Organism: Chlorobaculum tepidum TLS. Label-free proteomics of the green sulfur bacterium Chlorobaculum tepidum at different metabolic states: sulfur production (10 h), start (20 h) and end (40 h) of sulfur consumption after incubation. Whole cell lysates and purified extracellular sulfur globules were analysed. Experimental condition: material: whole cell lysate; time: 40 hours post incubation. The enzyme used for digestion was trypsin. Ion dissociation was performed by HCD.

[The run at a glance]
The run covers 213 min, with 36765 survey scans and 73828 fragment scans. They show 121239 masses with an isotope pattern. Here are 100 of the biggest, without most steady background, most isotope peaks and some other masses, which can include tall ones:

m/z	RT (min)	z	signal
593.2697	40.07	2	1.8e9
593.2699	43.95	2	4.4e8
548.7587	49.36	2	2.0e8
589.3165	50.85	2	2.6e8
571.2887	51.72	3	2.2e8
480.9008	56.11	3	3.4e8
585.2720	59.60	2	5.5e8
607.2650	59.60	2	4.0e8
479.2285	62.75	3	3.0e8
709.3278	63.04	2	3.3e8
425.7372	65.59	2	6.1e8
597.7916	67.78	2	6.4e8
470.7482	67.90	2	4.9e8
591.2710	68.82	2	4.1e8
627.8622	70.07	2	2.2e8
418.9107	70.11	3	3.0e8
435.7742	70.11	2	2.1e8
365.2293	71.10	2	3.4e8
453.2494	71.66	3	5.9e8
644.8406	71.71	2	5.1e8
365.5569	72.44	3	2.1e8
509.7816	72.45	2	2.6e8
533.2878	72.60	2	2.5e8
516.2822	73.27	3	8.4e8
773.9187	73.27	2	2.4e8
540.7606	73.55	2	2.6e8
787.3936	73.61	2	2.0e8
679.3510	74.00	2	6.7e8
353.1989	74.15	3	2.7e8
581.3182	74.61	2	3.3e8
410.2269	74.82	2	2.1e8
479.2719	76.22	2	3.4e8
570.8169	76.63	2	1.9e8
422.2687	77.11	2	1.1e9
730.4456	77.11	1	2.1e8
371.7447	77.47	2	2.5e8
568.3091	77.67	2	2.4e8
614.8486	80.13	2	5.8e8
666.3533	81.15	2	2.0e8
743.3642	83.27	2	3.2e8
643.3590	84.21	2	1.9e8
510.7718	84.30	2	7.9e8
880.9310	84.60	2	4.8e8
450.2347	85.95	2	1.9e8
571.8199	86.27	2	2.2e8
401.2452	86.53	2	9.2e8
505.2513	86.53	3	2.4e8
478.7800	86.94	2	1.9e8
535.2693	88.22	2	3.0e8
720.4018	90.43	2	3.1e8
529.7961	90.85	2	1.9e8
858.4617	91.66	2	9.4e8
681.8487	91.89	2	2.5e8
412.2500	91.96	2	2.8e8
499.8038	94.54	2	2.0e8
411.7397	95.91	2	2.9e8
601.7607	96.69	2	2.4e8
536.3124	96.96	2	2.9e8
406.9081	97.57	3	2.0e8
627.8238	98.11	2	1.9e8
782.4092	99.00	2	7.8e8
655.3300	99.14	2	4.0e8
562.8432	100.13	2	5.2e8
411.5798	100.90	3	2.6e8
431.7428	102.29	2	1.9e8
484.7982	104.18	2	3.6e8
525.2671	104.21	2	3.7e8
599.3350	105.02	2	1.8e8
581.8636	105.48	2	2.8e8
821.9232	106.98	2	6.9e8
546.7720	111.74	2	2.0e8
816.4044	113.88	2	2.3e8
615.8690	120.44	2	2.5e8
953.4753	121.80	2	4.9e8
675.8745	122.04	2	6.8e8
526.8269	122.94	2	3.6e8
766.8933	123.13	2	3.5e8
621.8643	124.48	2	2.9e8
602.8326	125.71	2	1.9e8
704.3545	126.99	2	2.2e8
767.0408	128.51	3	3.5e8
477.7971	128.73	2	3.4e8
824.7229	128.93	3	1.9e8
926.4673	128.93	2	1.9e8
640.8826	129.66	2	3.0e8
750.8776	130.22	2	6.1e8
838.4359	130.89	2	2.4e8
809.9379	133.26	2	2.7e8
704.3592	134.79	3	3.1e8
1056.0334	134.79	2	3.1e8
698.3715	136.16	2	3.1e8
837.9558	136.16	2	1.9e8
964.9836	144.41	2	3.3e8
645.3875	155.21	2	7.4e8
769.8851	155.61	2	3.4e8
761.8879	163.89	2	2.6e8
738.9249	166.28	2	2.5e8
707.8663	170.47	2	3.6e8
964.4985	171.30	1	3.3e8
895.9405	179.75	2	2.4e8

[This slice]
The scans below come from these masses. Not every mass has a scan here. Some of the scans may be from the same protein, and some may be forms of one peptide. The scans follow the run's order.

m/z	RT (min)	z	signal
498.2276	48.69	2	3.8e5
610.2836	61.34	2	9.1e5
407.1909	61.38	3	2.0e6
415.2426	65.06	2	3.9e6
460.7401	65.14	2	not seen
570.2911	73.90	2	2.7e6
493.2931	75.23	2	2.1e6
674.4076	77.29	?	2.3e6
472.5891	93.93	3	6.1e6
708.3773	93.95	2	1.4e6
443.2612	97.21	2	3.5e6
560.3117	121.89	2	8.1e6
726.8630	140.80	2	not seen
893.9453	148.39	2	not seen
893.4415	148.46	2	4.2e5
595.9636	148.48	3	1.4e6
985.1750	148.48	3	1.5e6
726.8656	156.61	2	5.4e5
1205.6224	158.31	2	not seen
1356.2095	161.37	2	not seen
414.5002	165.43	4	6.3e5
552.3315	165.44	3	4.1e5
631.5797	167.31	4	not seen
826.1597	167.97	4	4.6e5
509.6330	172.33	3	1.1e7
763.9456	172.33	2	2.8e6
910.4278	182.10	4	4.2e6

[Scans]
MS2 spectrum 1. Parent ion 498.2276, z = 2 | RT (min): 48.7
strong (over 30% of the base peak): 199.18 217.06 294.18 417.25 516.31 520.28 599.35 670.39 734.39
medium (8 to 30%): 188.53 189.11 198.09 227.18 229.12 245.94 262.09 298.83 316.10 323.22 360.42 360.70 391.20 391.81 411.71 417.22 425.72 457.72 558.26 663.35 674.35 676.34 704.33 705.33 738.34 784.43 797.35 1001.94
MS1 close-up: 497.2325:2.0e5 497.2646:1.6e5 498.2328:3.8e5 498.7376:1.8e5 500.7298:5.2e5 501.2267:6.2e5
Hits:
1. GAEAM[+15.9949]PEFK: 0.90
Protein: DUF3856 domain-containing protein (CT2138, Q8KAL8)
Peak identities:
| m/z | ion |
|---|---|
| 294.18 | y2 +FK |
| 520.28 | y4 +PE |
| 738.34 | y6 +AM[+15.9949] |
| 674.35 | y6-64 |

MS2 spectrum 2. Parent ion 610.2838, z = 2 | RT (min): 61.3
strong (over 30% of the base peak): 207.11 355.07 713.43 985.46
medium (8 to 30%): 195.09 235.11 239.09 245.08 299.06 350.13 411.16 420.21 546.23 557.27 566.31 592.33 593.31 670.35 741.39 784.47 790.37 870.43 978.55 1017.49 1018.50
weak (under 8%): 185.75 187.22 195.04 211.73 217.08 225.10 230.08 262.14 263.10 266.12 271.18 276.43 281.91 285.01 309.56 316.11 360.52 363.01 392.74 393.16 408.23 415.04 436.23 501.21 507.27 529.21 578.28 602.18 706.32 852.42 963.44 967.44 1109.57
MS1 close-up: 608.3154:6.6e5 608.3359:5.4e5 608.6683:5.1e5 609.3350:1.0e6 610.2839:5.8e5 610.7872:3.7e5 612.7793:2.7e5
Hits:
1. SFDEALHSADK: 0.99
Protein: DUF3856 domain-containing protein (CT2138, Q8KAL8)
Peak identities:
| m/z | ion |
|---|---|
| 262.14 | y2 +DK |
| 420.21 | y4 +SA |
| 557.27 | y5 +H |
| 670.35 | y6 +L |
| 741.39 | y7 +A |
| 870.43 | y8 +E |
| 985.46 | y9 +D |
| 235.11 | b2 +SF |
| 350.13 | b3 +D |
| 852.42 | y8-18 |
| 967.44 | y9-18 |
| 207.11 | a2 |
| 316.11 | int. DEA |
| 411.16 | int. HSAD |

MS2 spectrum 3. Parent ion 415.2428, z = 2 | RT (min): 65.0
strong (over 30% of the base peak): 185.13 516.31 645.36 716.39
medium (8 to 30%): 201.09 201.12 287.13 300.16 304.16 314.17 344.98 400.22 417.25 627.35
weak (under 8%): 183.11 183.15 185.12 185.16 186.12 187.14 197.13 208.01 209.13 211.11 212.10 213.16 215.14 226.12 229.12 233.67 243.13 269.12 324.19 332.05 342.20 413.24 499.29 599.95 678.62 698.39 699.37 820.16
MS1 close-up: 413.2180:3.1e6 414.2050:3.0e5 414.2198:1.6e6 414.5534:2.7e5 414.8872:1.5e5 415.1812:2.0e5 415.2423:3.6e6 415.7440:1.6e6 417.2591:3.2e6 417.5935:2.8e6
Hits:
1. IAEVLER: 0.99
Protein: UDP-N-acetylglucosamine 2-epimerase, putative (CT2095, Q8KAR1)
Peak identities:
| m/z | ion |
|---|---|
| 304.16 | y2 +ER |
| 417.25 | y3 +L |
| 516.31 | y4 +V |
| 645.36 | y5 +E |
| 716.39 | y6 +A |
| 185.13 | b2 +IA |
| 314.17 | b3 +E |
| 413.24 | b4 +V |
| 287.13 | y2-17 |
| 400.22 | y3-17 |
| 499.29 | y4-17 |
| 627.35 | y5-18 |
| 698.39 | y6-18 |
| 699.37 | y6-17 |
| 185.16 | int. VL-28 |
| 201.09 | int. AE |
| 201.12 | int. EV-28 |
| 211.11 | int. EV-18 |
| 213.16 | int. VL |
| 215.14 | int. LE-28 |
| 229.12 | int. EV |
| 243.13 | int. LE |
| 300.16 | int. AEV |
| 324.19 | int. EVL-18 |
| 342.20 | int. EVL |

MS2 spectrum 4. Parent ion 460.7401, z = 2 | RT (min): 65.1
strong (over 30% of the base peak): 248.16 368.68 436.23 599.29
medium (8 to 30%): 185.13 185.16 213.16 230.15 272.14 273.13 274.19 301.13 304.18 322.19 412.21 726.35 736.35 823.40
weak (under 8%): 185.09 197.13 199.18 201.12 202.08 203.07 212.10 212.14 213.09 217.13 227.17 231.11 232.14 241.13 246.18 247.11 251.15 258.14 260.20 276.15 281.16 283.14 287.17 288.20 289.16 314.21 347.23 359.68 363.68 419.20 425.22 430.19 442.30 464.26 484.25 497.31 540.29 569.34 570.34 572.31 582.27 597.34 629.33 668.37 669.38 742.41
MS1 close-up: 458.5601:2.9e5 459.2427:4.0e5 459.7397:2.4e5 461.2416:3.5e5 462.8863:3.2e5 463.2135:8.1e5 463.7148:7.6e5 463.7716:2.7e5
Hits:
1. ALHYFNR: 0.99
Protein: DUF3856 domain-containing protein (CT2138, Q8KAL8)
Peak identities:
| m/z | ion |
|---|---|
| 289.16 | y2 +NR |
| 436.23 | y3 +F |
| 599.29 | y4 +Y |
| 736.35 | y5 +H |
| 368.68 | y5(2+) |
| 425.22 | y6(2+) +L |
| 185.13 | b2 +AL |
| 322.19 | b3 +H |
| 272.14 | y2-17 |
| 419.20 | y3-17 |
| 582.27 | y4-17 |
| 304.18 | b3-18 |
| 251.15 | int. LH |
| 273.13 | int. HY-28 |
| 301.13 | int. HY |

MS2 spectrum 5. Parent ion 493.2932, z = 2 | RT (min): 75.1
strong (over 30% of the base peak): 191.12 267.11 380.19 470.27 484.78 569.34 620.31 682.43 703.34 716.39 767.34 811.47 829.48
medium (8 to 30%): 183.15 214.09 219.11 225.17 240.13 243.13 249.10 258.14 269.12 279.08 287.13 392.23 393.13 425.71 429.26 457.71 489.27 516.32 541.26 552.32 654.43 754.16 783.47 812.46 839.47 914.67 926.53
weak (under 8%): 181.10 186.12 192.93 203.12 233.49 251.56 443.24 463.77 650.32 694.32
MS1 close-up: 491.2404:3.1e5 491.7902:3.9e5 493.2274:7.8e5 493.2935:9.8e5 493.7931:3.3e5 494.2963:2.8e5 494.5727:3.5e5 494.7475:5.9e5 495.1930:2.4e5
Relative to scan 3, this peptide measures about 156.10 Da heavier. Recurring here: scan 3's y4 and y6. Shifted by that mass: scan 3's b3 to 470.27 (b4 here), b4 to 569.34 (b5 here).
Hits:
1. RIAEVLER: 0.99
Protein: UDP-N-acetylglucosamine 2-epimerase, putative (CT2095, Q8KAR1)
Peak identities:
| m/z | ion |
|---|---|
| 516.32 | y4 |
| 716.39 | y6 +AE |
| 829.48 | y7 +I |
| 470.27 | b4 |
| 569.34 | b5 +V |
| 682.43 | b6 +L |
| 811.47 | b7 +E |
| 287.13 | y2-17 |
| 812.46 | y7-17 |
| 552.32 | b5-17 |
| 654.43 | a6 |
| 783.47 | a7 |
| 484.78 | precursor-17(2+) |

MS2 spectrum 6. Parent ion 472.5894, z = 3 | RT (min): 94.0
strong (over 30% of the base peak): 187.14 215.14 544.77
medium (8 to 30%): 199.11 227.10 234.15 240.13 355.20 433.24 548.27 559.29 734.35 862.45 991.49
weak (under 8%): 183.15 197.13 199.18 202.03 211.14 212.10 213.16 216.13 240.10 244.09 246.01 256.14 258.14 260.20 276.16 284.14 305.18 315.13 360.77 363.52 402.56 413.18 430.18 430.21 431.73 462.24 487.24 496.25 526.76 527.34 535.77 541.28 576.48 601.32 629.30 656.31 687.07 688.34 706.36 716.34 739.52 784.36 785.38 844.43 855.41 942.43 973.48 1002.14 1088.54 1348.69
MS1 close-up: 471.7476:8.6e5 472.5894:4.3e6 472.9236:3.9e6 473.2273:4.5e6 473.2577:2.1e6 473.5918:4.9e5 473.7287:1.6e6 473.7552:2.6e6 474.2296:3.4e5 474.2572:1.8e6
Hits:
1. TLIPEKWDGAASK: 0.99
Protein: UDP-N-acetylglucosamine 2-epimerase, putative (CT2095, Q8KAR1)
Peak identities:
| m/z | ion |
|---|---|
| 234.15 | y2 +SK |
| 305.18 | y3 +A |
| 433.24 | y5 +GA |
| 548.27 | y6 +D |
| 734.35 | y7 +W |
| 862.45 | y8 +K |
| 431.73 | y8(2+) |
| 991.49 | y9 +E |
| 496.25 | y9(2+) |
| 1088.54 | y10 +P |
| 544.77 | y10(2+) |
| 363.52 | y10(3+) |
| 601.32 | y11(2+) +I |
| 215.14 | b2 +TL |
| 216.13 | y2-18 |
| 716.34 | y7-18 |
| 844.43 | y8-18 |
| 973.48 | y9-18 |
| 487.24 | y9-18(2+) |
| 535.77 | y10-18(2+) |
| 197.13 | b2-18 |
| 187.14 | a2 |
| 183.15 | int. IP-28 |
| 199.11 | int. PE-28 |
| 211.14 | int. IP |
| 227.10 | int. PE |
| 240.13 | int. EK-18 |
| 244.09 | int. DGA |
| 258.14 | int. EK |
| 315.13 | int. DGAA |
| 355.20 | int. PEK |
| 430.18 | int. WDGA |
| 430.21 | int. KWD |
| 541.28 | int. PEKW |
| 656.31 | int. PEKWD |

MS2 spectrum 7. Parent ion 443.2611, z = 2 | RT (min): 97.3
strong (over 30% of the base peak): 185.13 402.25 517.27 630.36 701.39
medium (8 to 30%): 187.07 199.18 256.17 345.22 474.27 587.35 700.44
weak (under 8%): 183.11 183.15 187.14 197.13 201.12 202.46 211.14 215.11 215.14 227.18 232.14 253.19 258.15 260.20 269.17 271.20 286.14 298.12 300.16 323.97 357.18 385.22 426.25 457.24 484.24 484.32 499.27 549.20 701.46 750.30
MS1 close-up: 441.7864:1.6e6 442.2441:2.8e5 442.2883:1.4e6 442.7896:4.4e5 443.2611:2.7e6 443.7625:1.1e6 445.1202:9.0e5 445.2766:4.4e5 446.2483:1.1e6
Hits:
1. ALALDGLGR: 0.99
Protein: DUF3856 domain-containing protein (CT2138, Q8KAL8)
Peak identities:
| m/z | ion |
|---|---|
| 232.14 | y2 +GR |
| 345.22 | y3 +L |
| 402.25 | y4 +G |
| 517.27 | y5 +D |
| 630.36 | y6 +L |
| 701.39 | y7 +A |
| 185.13 | b2 +AL |
| 256.17 | b3 +A |
| 215.11 | y2-17 |
| 385.22 | y4-17 |
| 499.27 | y5-18 |
| 286.14 | int. LDG |
| 357.18 | int. ALDG |
Probable co-eluting peptide: DALIEGLR (2+, m/z 443.75): b2 187.07, b3 300.16, y4 474.27, y5 587.35, y6 700.44

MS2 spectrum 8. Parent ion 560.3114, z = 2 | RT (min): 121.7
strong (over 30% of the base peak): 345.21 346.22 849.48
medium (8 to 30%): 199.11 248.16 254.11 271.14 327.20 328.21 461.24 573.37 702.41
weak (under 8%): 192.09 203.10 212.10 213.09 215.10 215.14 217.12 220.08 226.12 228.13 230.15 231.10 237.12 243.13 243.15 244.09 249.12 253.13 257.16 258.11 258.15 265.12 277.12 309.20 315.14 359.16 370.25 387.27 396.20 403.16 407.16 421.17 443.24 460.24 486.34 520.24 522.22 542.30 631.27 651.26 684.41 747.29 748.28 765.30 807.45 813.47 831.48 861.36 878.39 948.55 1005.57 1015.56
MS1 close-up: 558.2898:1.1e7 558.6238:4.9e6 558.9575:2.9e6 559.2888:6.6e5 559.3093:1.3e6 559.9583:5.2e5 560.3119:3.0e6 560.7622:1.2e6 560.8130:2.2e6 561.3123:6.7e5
Hits:
1. NGVFESVLVR: 0.99
Protein: UDP-N-acetylglucosamine 2-epimerase, putative (CT2095, Q8KAR1)
Peak identities:
| m/z | ion |
|---|---|
| 387.27 | y3 +LVR |
| 486.34 | y4 +V |
| 573.37 | y5 +S |
| 702.41 | y6 +E |
| 849.48 | y7 +F |
| 948.55 | y8 +V |
| 1005.57 | y9 +G |
| 271.14 | b3 +NGV |
| 257.16 | y2-17 |
| 370.25 | y3-17 |
| 684.41 | y6-18 |
| 831.48 | y7-18 |
| 253.13 | b3-18 |
| 254.11 | b3-17 |
| 243.15 | a3 |
| 249.12 | int. FE-28 |
| 277.12 | int. FE |

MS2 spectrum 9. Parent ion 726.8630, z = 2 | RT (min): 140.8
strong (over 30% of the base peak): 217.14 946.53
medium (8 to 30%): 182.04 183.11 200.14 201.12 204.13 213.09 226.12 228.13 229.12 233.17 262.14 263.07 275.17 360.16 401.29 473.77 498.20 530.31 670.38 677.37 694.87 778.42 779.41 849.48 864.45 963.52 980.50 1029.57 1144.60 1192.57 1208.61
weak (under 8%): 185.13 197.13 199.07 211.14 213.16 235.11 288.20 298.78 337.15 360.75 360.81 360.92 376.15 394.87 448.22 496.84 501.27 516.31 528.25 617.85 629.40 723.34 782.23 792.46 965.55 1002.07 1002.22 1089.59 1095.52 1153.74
Hits:
1. MIDM[+15.9949]PGYIDLLR: 0.95
Protein: UDP-N-acetylglucosamine 2-epimerase, putative (CT2095, Q8KAR1)
Peak identities:
| m/z | ion |
|---|---|
| 288.20 | y2 +LR |
| 401.29 | y3 +L |
| 516.31 | y4 +D |
| 629.40 | y5 +I |
| 792.46 | y6 +Y |
| 849.48 | y7 +G |
| 946.53 | y8 +P |
| 473.77 | y8(2+) |
| 1208.61 | y10 +DM[+15.9949] |
| 360.16 | b3 +MID |
| 1029.57 | y9-64 |
| 1144.60 | y10-64 |
| 217.14 | a2 |
| 694.87 | precursor-64(2+) |
| 376.15 | int. IDM[+15.9949] |

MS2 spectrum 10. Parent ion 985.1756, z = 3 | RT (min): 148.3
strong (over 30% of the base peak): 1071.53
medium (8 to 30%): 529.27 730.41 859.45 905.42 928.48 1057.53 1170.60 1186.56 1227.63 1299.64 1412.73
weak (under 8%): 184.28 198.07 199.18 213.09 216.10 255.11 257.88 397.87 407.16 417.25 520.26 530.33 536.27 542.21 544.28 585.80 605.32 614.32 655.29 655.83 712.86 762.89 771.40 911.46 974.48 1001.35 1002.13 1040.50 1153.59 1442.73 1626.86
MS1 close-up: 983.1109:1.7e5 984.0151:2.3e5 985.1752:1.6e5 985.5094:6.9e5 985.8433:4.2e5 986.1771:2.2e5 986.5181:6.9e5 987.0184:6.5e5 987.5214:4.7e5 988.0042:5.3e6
Hits:
1. QSTARPSTVELGTNVLIDPDEAEILER: 0.99
Protein: UDP-N-acetylglucosamine 2-epimerase, putative (CT2095, Q8KAR1)
Peak identities:
| m/z | ion |
|---|---|
| 417.25 | y3 +LER |
| 530.33 | y4 +I |
| 730.41 | y6 +AE |
| 859.45 | y7 +E |
| 974.48 | y8 +D |
| 1071.53 | y9 +P |
| 536.27 | y9(2+) |
| 1186.56 | y10 +D |
| 1299.64 | y11 +I |
| 1412.73 | y12 +L |
| 216.10 | b2 +QS |
| 544.28 | b5 +TAR |
| 928.48 | b9 |
| 1057.53 | b10 +E |
| 529.27 | b10(2+) |
| 1170.60 | b11 +L |
| 585.80 | b11(2+) |
| 1227.63 | b12 +G |
| 614.32 | b12(2+) |
| 1442.73 | b14 +TN |
| 771.40 | b15(2+) +V |
| 911.46 | b9-17 |
| 1040.50 | b10-17 |
| 520.26 | b10-18(2+) |
| 1153.59 | b11-17 |
| 605.32 | b12-18(2+) |
| 655.83 | b13-18(2+) |
| 712.86 | b14-18(2+) |
| 762.89 | b15-17(2+) |
| 213.09 | int. DP |
| 542.21 | int. PDEAE |
| 655.29 | int. PDEAEI |

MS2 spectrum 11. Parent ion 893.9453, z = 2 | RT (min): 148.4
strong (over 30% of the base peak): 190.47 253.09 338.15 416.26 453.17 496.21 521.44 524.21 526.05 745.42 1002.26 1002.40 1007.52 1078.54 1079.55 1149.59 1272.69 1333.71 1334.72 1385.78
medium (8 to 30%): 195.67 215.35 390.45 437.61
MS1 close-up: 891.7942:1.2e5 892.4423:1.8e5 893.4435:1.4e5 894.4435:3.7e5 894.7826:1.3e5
Hits:
1. AEHDALAAAFGLSDELR at M+1: 0.90
Protein: UDP-N-acetylglucosamine 2-epimerase, putative (CT2095, Q8KAR1)
Peak identities:
| m/z | ion |
|---|---|
| 1007.52 | y9 |
| 1149.59 | y11 +AA |
| 1333.71 | y13 +AL |
| 338.15 | b3 +AEH |
| 453.17 | b4 +D |
| 524.21 | b5 +A |
| 496.21 | a5 |
| 253.09 | int. HD |
| 1334.72 | y13 M+1 |

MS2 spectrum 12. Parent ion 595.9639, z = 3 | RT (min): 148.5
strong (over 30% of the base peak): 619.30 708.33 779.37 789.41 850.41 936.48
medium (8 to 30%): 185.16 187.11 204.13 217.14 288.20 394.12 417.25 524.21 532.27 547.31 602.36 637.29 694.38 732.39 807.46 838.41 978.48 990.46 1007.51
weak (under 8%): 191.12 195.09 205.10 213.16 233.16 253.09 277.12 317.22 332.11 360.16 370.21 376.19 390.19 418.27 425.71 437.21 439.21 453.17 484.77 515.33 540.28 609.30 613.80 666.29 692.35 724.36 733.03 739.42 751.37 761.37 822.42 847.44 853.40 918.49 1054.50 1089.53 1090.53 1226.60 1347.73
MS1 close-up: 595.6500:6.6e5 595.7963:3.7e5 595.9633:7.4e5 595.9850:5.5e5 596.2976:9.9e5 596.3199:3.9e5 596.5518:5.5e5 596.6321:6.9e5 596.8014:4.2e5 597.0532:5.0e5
Hits:
1. AEHDALAAAFGLSDELR: 0.99
Protein: UDP-N-acetylglucosamine 2-epimerase, putative (CT2095, Q8KAR1)
Peak identities:
| m/z | ion |
|---|---|
| 288.20 | y2 +LR |
| 417.25 | y3 +E |
| 532.27 | y4 +D |
| 619.30 | y5 +S |
| 732.39 | y6 +L |
| 789.41 | y7 +G |
| 936.48 | y8 +F |
| 1007.51 | y9 +A |
| 453.17 | b4 |
| 524.21 | b5 +A |
| 637.29 | b6 +L |
| 708.33 | b7 +A |
| 779.37 | b8 +A |
| 390.19 | b8(2+) |
| 850.41 | b9 +A |
| 425.71 | b9(2+) |
| 1054.50 | b11 +FG |
| 609.30 | a6 |
| 751.37 | a8 |
| 205.10 | int. FG |
| 253.09 | int. HD |
| 332.11 | int. SDE |
| 437.21 | int. HDAL |
Probable co-eluting peptide: MLGHPGVSAQLFETLGK (3+, m/z 595.65): y2 204.13, y3 317.22, y4 418.27, b4 439.21, y5 547.31, b7 692.35, y6 694.38, y7 807.46, b10 978.48

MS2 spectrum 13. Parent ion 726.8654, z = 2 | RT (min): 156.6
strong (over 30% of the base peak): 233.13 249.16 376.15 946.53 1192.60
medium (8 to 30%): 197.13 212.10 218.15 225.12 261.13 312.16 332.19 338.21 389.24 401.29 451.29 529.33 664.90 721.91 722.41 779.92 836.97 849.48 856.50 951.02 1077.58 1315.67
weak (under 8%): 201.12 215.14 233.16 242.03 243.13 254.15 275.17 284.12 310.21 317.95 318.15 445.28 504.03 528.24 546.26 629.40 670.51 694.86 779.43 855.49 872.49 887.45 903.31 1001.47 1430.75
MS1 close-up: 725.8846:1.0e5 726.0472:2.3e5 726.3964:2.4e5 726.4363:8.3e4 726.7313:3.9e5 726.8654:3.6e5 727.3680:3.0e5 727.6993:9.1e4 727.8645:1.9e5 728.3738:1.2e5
Same precursor as scan 9, but 16 min later. A modification may sit on another residue here, which would move the fragments between the two sites. Recurring here: that scan's y3, y5, y7 and y8.
Hits:
1. M[+15.9949]IDMPGYIDLLR: 0.99
Protein: UDP-N-acetylglucosamine 2-epimerase, putative (CT2095, Q8KAR1)
Peak identities:
| m/z | ion |
|---|---|
| 401.29 | y3 +LLR |
| 629.40 | y5 +ID |
| 849.48 | y7 +GY |
| 946.53 | y8 +P |
| 1077.58 | y9 +M |
| 1192.60 | y10 +D |
| 261.13 | b2 +M[+15.9949]I |
| 376.15 | b3 +D |
| 197.13 | b2-64 |
| 312.16 | b3-64 |
| 233.13 | a2 |
| 694.86 | precursor-64(2+) |
| 546.26 | int. PGYID |
Probable co-eluting peptide: M[+15.9949]AVIELVDYAEAPSAAPVVSK (3+, m/z 726.04): b3 318.15, y5 529.33, y9 855.49, b8 887.45

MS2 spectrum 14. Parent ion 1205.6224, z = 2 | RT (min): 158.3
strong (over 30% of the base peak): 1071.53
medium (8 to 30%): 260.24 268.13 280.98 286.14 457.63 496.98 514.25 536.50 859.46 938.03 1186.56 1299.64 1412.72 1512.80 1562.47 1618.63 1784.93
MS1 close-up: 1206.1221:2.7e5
Against scan 10, this peptide measures about 543.27 Da lighter. The peaks in common include scan 10's y7, y9, y10, y11 and y12. Moved by the same mass: scan 10's b10 to 514.25 (b5 here).
Hits:
1. PSTVELGTNVLIDPDEAEILER: 0.90
Protein: UDP-N-acetylglucosamine 2-epimerase, putative (CT2095, Q8KAR1)
Peak identities:
| m/z | ion |
|---|---|
| 859.46 | y7 |
| 1071.53 | y9 +PD |
| 1186.56 | y10 +D |
| 1299.64 | y11 +I |
| 1412.72 | y12 +L |
| 286.14 | b3 +PST |
| 514.25 | b5 +VE |
| 268.13 | b3-18 |

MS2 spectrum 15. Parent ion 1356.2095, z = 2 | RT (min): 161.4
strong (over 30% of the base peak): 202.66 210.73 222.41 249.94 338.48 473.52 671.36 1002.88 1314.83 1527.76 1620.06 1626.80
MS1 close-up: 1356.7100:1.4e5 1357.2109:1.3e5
Hits:
1. VLSELEPAFVVPGGHDSASLAGAFAAAK: 0.60
Protein: UDP-N-acetylglucosamine 2-epimerase, putative (CT2095, Q8KAR1), if the peptide is right
Peak identities:
| m/z | ion |
|---|---|
| 1527.76 | y17 |
| 1626.80 | y18 +V |
| 671.36 | b6 |

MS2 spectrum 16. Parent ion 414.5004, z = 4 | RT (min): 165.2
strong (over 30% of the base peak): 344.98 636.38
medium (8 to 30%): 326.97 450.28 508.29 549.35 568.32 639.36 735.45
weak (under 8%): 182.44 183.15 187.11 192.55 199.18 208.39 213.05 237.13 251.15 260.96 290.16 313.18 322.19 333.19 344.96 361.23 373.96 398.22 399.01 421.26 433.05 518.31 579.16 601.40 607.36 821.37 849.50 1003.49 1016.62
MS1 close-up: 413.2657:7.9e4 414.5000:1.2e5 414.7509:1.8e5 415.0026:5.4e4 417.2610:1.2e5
Hits:
1. AAFLHVAPLVSVFRK: 0.90
Protein: UDP-N-acetylglucosamine 2-epimerase, putative (CT2095, Q8KAR1)
Peak identities:
| m/z | ion |
|---|---|
| 450.28 | y3 +FRK |
| 549.35 | y4 +V |
| 636.38 | y5 +S |
| 735.45 | y6 +V |
| 1016.62 | y9 +APL |
| 639.36 | b6 |
| 398.22 | int. FLH |
| 421.26 | int. LHVA |

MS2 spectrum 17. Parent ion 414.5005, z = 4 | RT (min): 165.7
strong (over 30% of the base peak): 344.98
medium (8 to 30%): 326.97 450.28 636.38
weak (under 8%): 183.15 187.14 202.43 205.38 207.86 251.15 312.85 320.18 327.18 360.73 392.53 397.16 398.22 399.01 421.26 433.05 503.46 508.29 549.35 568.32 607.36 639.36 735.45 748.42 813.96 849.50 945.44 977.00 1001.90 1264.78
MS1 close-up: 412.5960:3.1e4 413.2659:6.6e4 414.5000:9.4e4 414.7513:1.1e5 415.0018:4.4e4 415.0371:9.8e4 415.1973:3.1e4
Same precursor as scan 16. Shared peaks include scan 16's b6, y3, y4, y5 and y6.
Hits:
1. AAFLHVAPLVSVFRK: 0.90
Protein: UDP-N-acetylglucosamine 2-epimerase, putative (CT2095, Q8KAR1)
Peak identities:
| m/z | ion |
|---|---|
| 450.28 | y3 +FRK |
| 549.35 | y4 +V |
| 636.38 | y5 +S |
| 735.45 | y6 +V |
| 639.36 | b6 |
| 320.18 | b6(2+) |
| 398.22 | int. FLH |
| 421.26 | int. LHVA |

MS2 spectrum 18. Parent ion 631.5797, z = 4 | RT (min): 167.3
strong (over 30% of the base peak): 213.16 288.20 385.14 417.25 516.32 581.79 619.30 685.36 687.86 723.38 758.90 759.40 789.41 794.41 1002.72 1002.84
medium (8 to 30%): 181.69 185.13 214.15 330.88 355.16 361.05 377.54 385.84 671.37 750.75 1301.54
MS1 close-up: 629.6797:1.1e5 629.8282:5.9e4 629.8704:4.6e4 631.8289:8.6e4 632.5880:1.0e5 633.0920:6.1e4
Compared with scan 12, the neutral mass is about 737.42 Da heavier. Shared peaks include that scan's y2, y3, y5 and y7. Shifted by that mass, divided by the ion's charge: scan 12's b8(2+) to 758.90 (b15(2+) here), b9(2+) to 794.41 (b16(2+) here).
Hits:
1. VLTPGNRAEHDALAAAFGLSDELR: 0.90
Protein: UDP-N-acetylglucosamine 2-epimerase, putative (CT2095, Q8KAR1)
Peak identities:
| m/z | ion |
|---|---|
| 288.20 | y2 +LR |
| 417.25 | y3 +E |
| 619.30 | y5 +SD |
| 789.41 | y7 +GL |
| 213.16 | b2 +VL |
| 687.86 | b13(2+) |
| 723.38 | b14(2+) +A |
| 758.90 | b15(2+) +A |
| 794.41 | b16(2+) +A |
| 185.13 | int. AL |

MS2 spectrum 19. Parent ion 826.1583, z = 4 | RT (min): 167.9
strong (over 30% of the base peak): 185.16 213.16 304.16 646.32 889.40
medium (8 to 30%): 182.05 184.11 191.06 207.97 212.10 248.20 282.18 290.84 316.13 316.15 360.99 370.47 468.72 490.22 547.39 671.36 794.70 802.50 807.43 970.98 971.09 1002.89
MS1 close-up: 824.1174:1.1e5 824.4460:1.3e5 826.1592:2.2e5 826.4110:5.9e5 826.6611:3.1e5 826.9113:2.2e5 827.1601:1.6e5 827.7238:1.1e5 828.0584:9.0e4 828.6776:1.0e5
Hits:
1. LVIDSVAALHFVSEHSGIYNLM[+15.9949]NEGVADER: 0.60
Protein: UDP-N-acetylglucosamine 2-epimerase, putative (CT2095, Q8KAR1), if the peptide is right
Peak identities:
| m/z | ion |
|---|---|
| 304.16 | y2 +ER |
| 490.22 | y4 +AD |
| 646.32 | y6 +GV |
| 889.40 | y8 +NE |
| 213.16 | b2 +LV |
| 185.16 | a2 |
| 316.15 | int. IDS |

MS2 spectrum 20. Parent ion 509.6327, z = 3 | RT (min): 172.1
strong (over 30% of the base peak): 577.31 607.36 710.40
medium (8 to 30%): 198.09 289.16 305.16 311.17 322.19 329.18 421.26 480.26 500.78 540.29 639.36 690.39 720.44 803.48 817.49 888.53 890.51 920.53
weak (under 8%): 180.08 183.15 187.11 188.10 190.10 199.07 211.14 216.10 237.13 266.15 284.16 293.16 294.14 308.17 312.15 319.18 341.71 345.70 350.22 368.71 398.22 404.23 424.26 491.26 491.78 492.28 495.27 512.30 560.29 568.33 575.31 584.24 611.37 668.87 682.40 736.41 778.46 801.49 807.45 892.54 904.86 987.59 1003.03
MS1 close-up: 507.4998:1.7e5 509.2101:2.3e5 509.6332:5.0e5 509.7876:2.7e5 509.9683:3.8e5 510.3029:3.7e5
Relative to scan 16, the neutral mass is about 128.10 Da lighter. The peaks in common include that scan's b6. Moved by the same mass: that scan's y3 to 322.19 (y2 here), y4 to 421.26 (y3 here), y6 to 607.36 (y5 here), y9 to 888.53 (y8 here).
Hits:
1. AAFLHVAPLVSVFR: 0.99
Protein: UDP-N-acetylglucosamine 2-epimerase, putative (CT2095, Q8KAR1)
Peak identities:
| m/z | ion |
|---|---|
| 322.19 | y2 +FR |
| 421.26 | y3 +V |
| 607.36 | y5 +VS |
| 720.44 | y6 +L |
| 817.49 | y7 +P |
| 888.53 | y8 +A |
| 987.59 | y9 +V |
| 540.29 | b5 |
| 639.36 | b6 +V |
| 710.40 | b7 +A |
| 807.45 | b8 +P |
| 404.23 | b8(2+) |
| 920.53 | b9 +L |
| 305.16 | y2-17 |
| 491.26 | y4-17 |
| 512.30 | a5 |
| 611.37 | a6 |
| 682.40 | a7 |
| 892.54 | a9 |
| 308.17 | int. HVA |
| 350.22 | int. LHV |
| 398.22 | int. FLH |

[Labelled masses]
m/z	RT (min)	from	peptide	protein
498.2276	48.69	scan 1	GAEAM[+15.9949]PEFK	DUF3856 domain-containing protein (Q8KAL8)
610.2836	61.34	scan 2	SFDEALHSADK	DUF3856 domain-containing protein (Q8KAL8)
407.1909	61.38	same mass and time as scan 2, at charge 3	SFDEALHSADK	DUF3856 domain-containing protein (Q8KAL8)
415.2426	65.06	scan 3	IAEVLER	UDP-N-acetylglucosamine 2-epimerase, putative (Q8KAR1)
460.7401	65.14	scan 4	ALHYFNR	DUF3856 domain-containing protein (Q8KAL8)
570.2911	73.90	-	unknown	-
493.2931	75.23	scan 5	RIAEVLER	UDP-N-acetylglucosamine 2-epimerase, putative (Q8KAR1)
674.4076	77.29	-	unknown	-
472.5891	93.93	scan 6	TLIPEKWDGAASK	UDP-N-acetylglucosamine 2-epimerase, putative (Q8KAR1)
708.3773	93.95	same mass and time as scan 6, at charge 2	TLIPEKWDGAASK	UDP-N-acetylglucosamine 2-epimerase, putative (Q8KAR1)
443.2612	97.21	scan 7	ALALDGLGR	DUF3856 domain-containing protein (Q8KAL8)
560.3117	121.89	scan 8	NGVFESVLVR	UDP-N-acetylglucosamine 2-epimerase, putative (Q8KAR1)
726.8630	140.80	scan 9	MIDM[+15.9949]PGYIDLLR	UDP-N-acetylglucosamine 2-epimerase, putative (Q8KAR1)
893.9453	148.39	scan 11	AEHDALAAAFGLSDELR at M+1	UDP-N-acetylglucosamine 2-epimerase, putative (Q8KAR1)
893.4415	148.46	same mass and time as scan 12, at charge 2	AEHDALAAAFGLSDELR	UDP-N-acetylglucosamine 2-epimerase, putative (Q8KAR1)
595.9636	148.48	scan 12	AEHDALAAAFGLSDELR	UDP-N-acetylglucosamine 2-epimerase, putative (Q8KAR1)
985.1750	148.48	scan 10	QSTARPSTVELGTNVLIDPDEAEILER	UDP-N-acetylglucosamine 2-epimerase, putative (Q8KAR1)
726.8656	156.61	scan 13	M[+15.9949]IDMPGYIDLLR	UDP-N-acetylglucosamine 2-epimerase, putative (Q8KAR1)
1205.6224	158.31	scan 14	PSTVELGTNVLIDPDEAEILER	UDP-N-acetylglucosamine 2-epimerase, putative (Q8KAR1)
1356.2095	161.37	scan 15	VLSELEPAFVVPGGHDSASLAGAFAAAK (uncertain)	UDP-N-acetylglucosamine 2-epimerase, putative (Q8KAR1), if the peptide is right
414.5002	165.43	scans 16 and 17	AAFLHVAPLVSVFRK	UDP-N-acetylglucosamine 2-epimerase, putative (Q8KAR1)
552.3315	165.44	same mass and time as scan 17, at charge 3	AAFLHVAPLVSVFRK	UDP-N-acetylglucosamine 2-epimerase, putative (Q8KAR1)
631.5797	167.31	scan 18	VLTPGNRAEHDALAAAFGLSDELR	UDP-N-acetylglucosamine 2-epimerase, putative (Q8KAR1)
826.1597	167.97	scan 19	LVIDSVAALHFVSEHSGIYNLM[+15.9949]NEGVADER (uncertain)	UDP-N-acetylglucosamine 2-epimerase, putative (Q8KAR1), if the peptide is right
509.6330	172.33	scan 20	AAFLHVAPLVSVFR	UDP-N-acetylglucosamine 2-epimerase, putative (Q8KAR1)
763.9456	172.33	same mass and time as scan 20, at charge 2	AAFLHVAPLVSVFR	UDP-N-acetylglucosamine 2-epimerase, putative (Q8KAR1)
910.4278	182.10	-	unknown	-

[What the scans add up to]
- Scans 1, 2, 4 and 7: 4 peptides of DUF3856 domain-containing protein (CT2138, Q8KAL8). These scans cover residues 71-88 and 108-125 of its 174 residues.
- Scans 3, 5, 6, 8, 9, 10, 11, 12, 13, 14, 16, 17, 18 and 20: 11 peptides of UDP-N-acetylglucosamine 2-epimerase, putative (CT2095, Q8KAR1). These scans cover residues 15-63, 252-263, 294-320 and 333-353 of its 355 residues. Scans 15 and 19 may belong here too.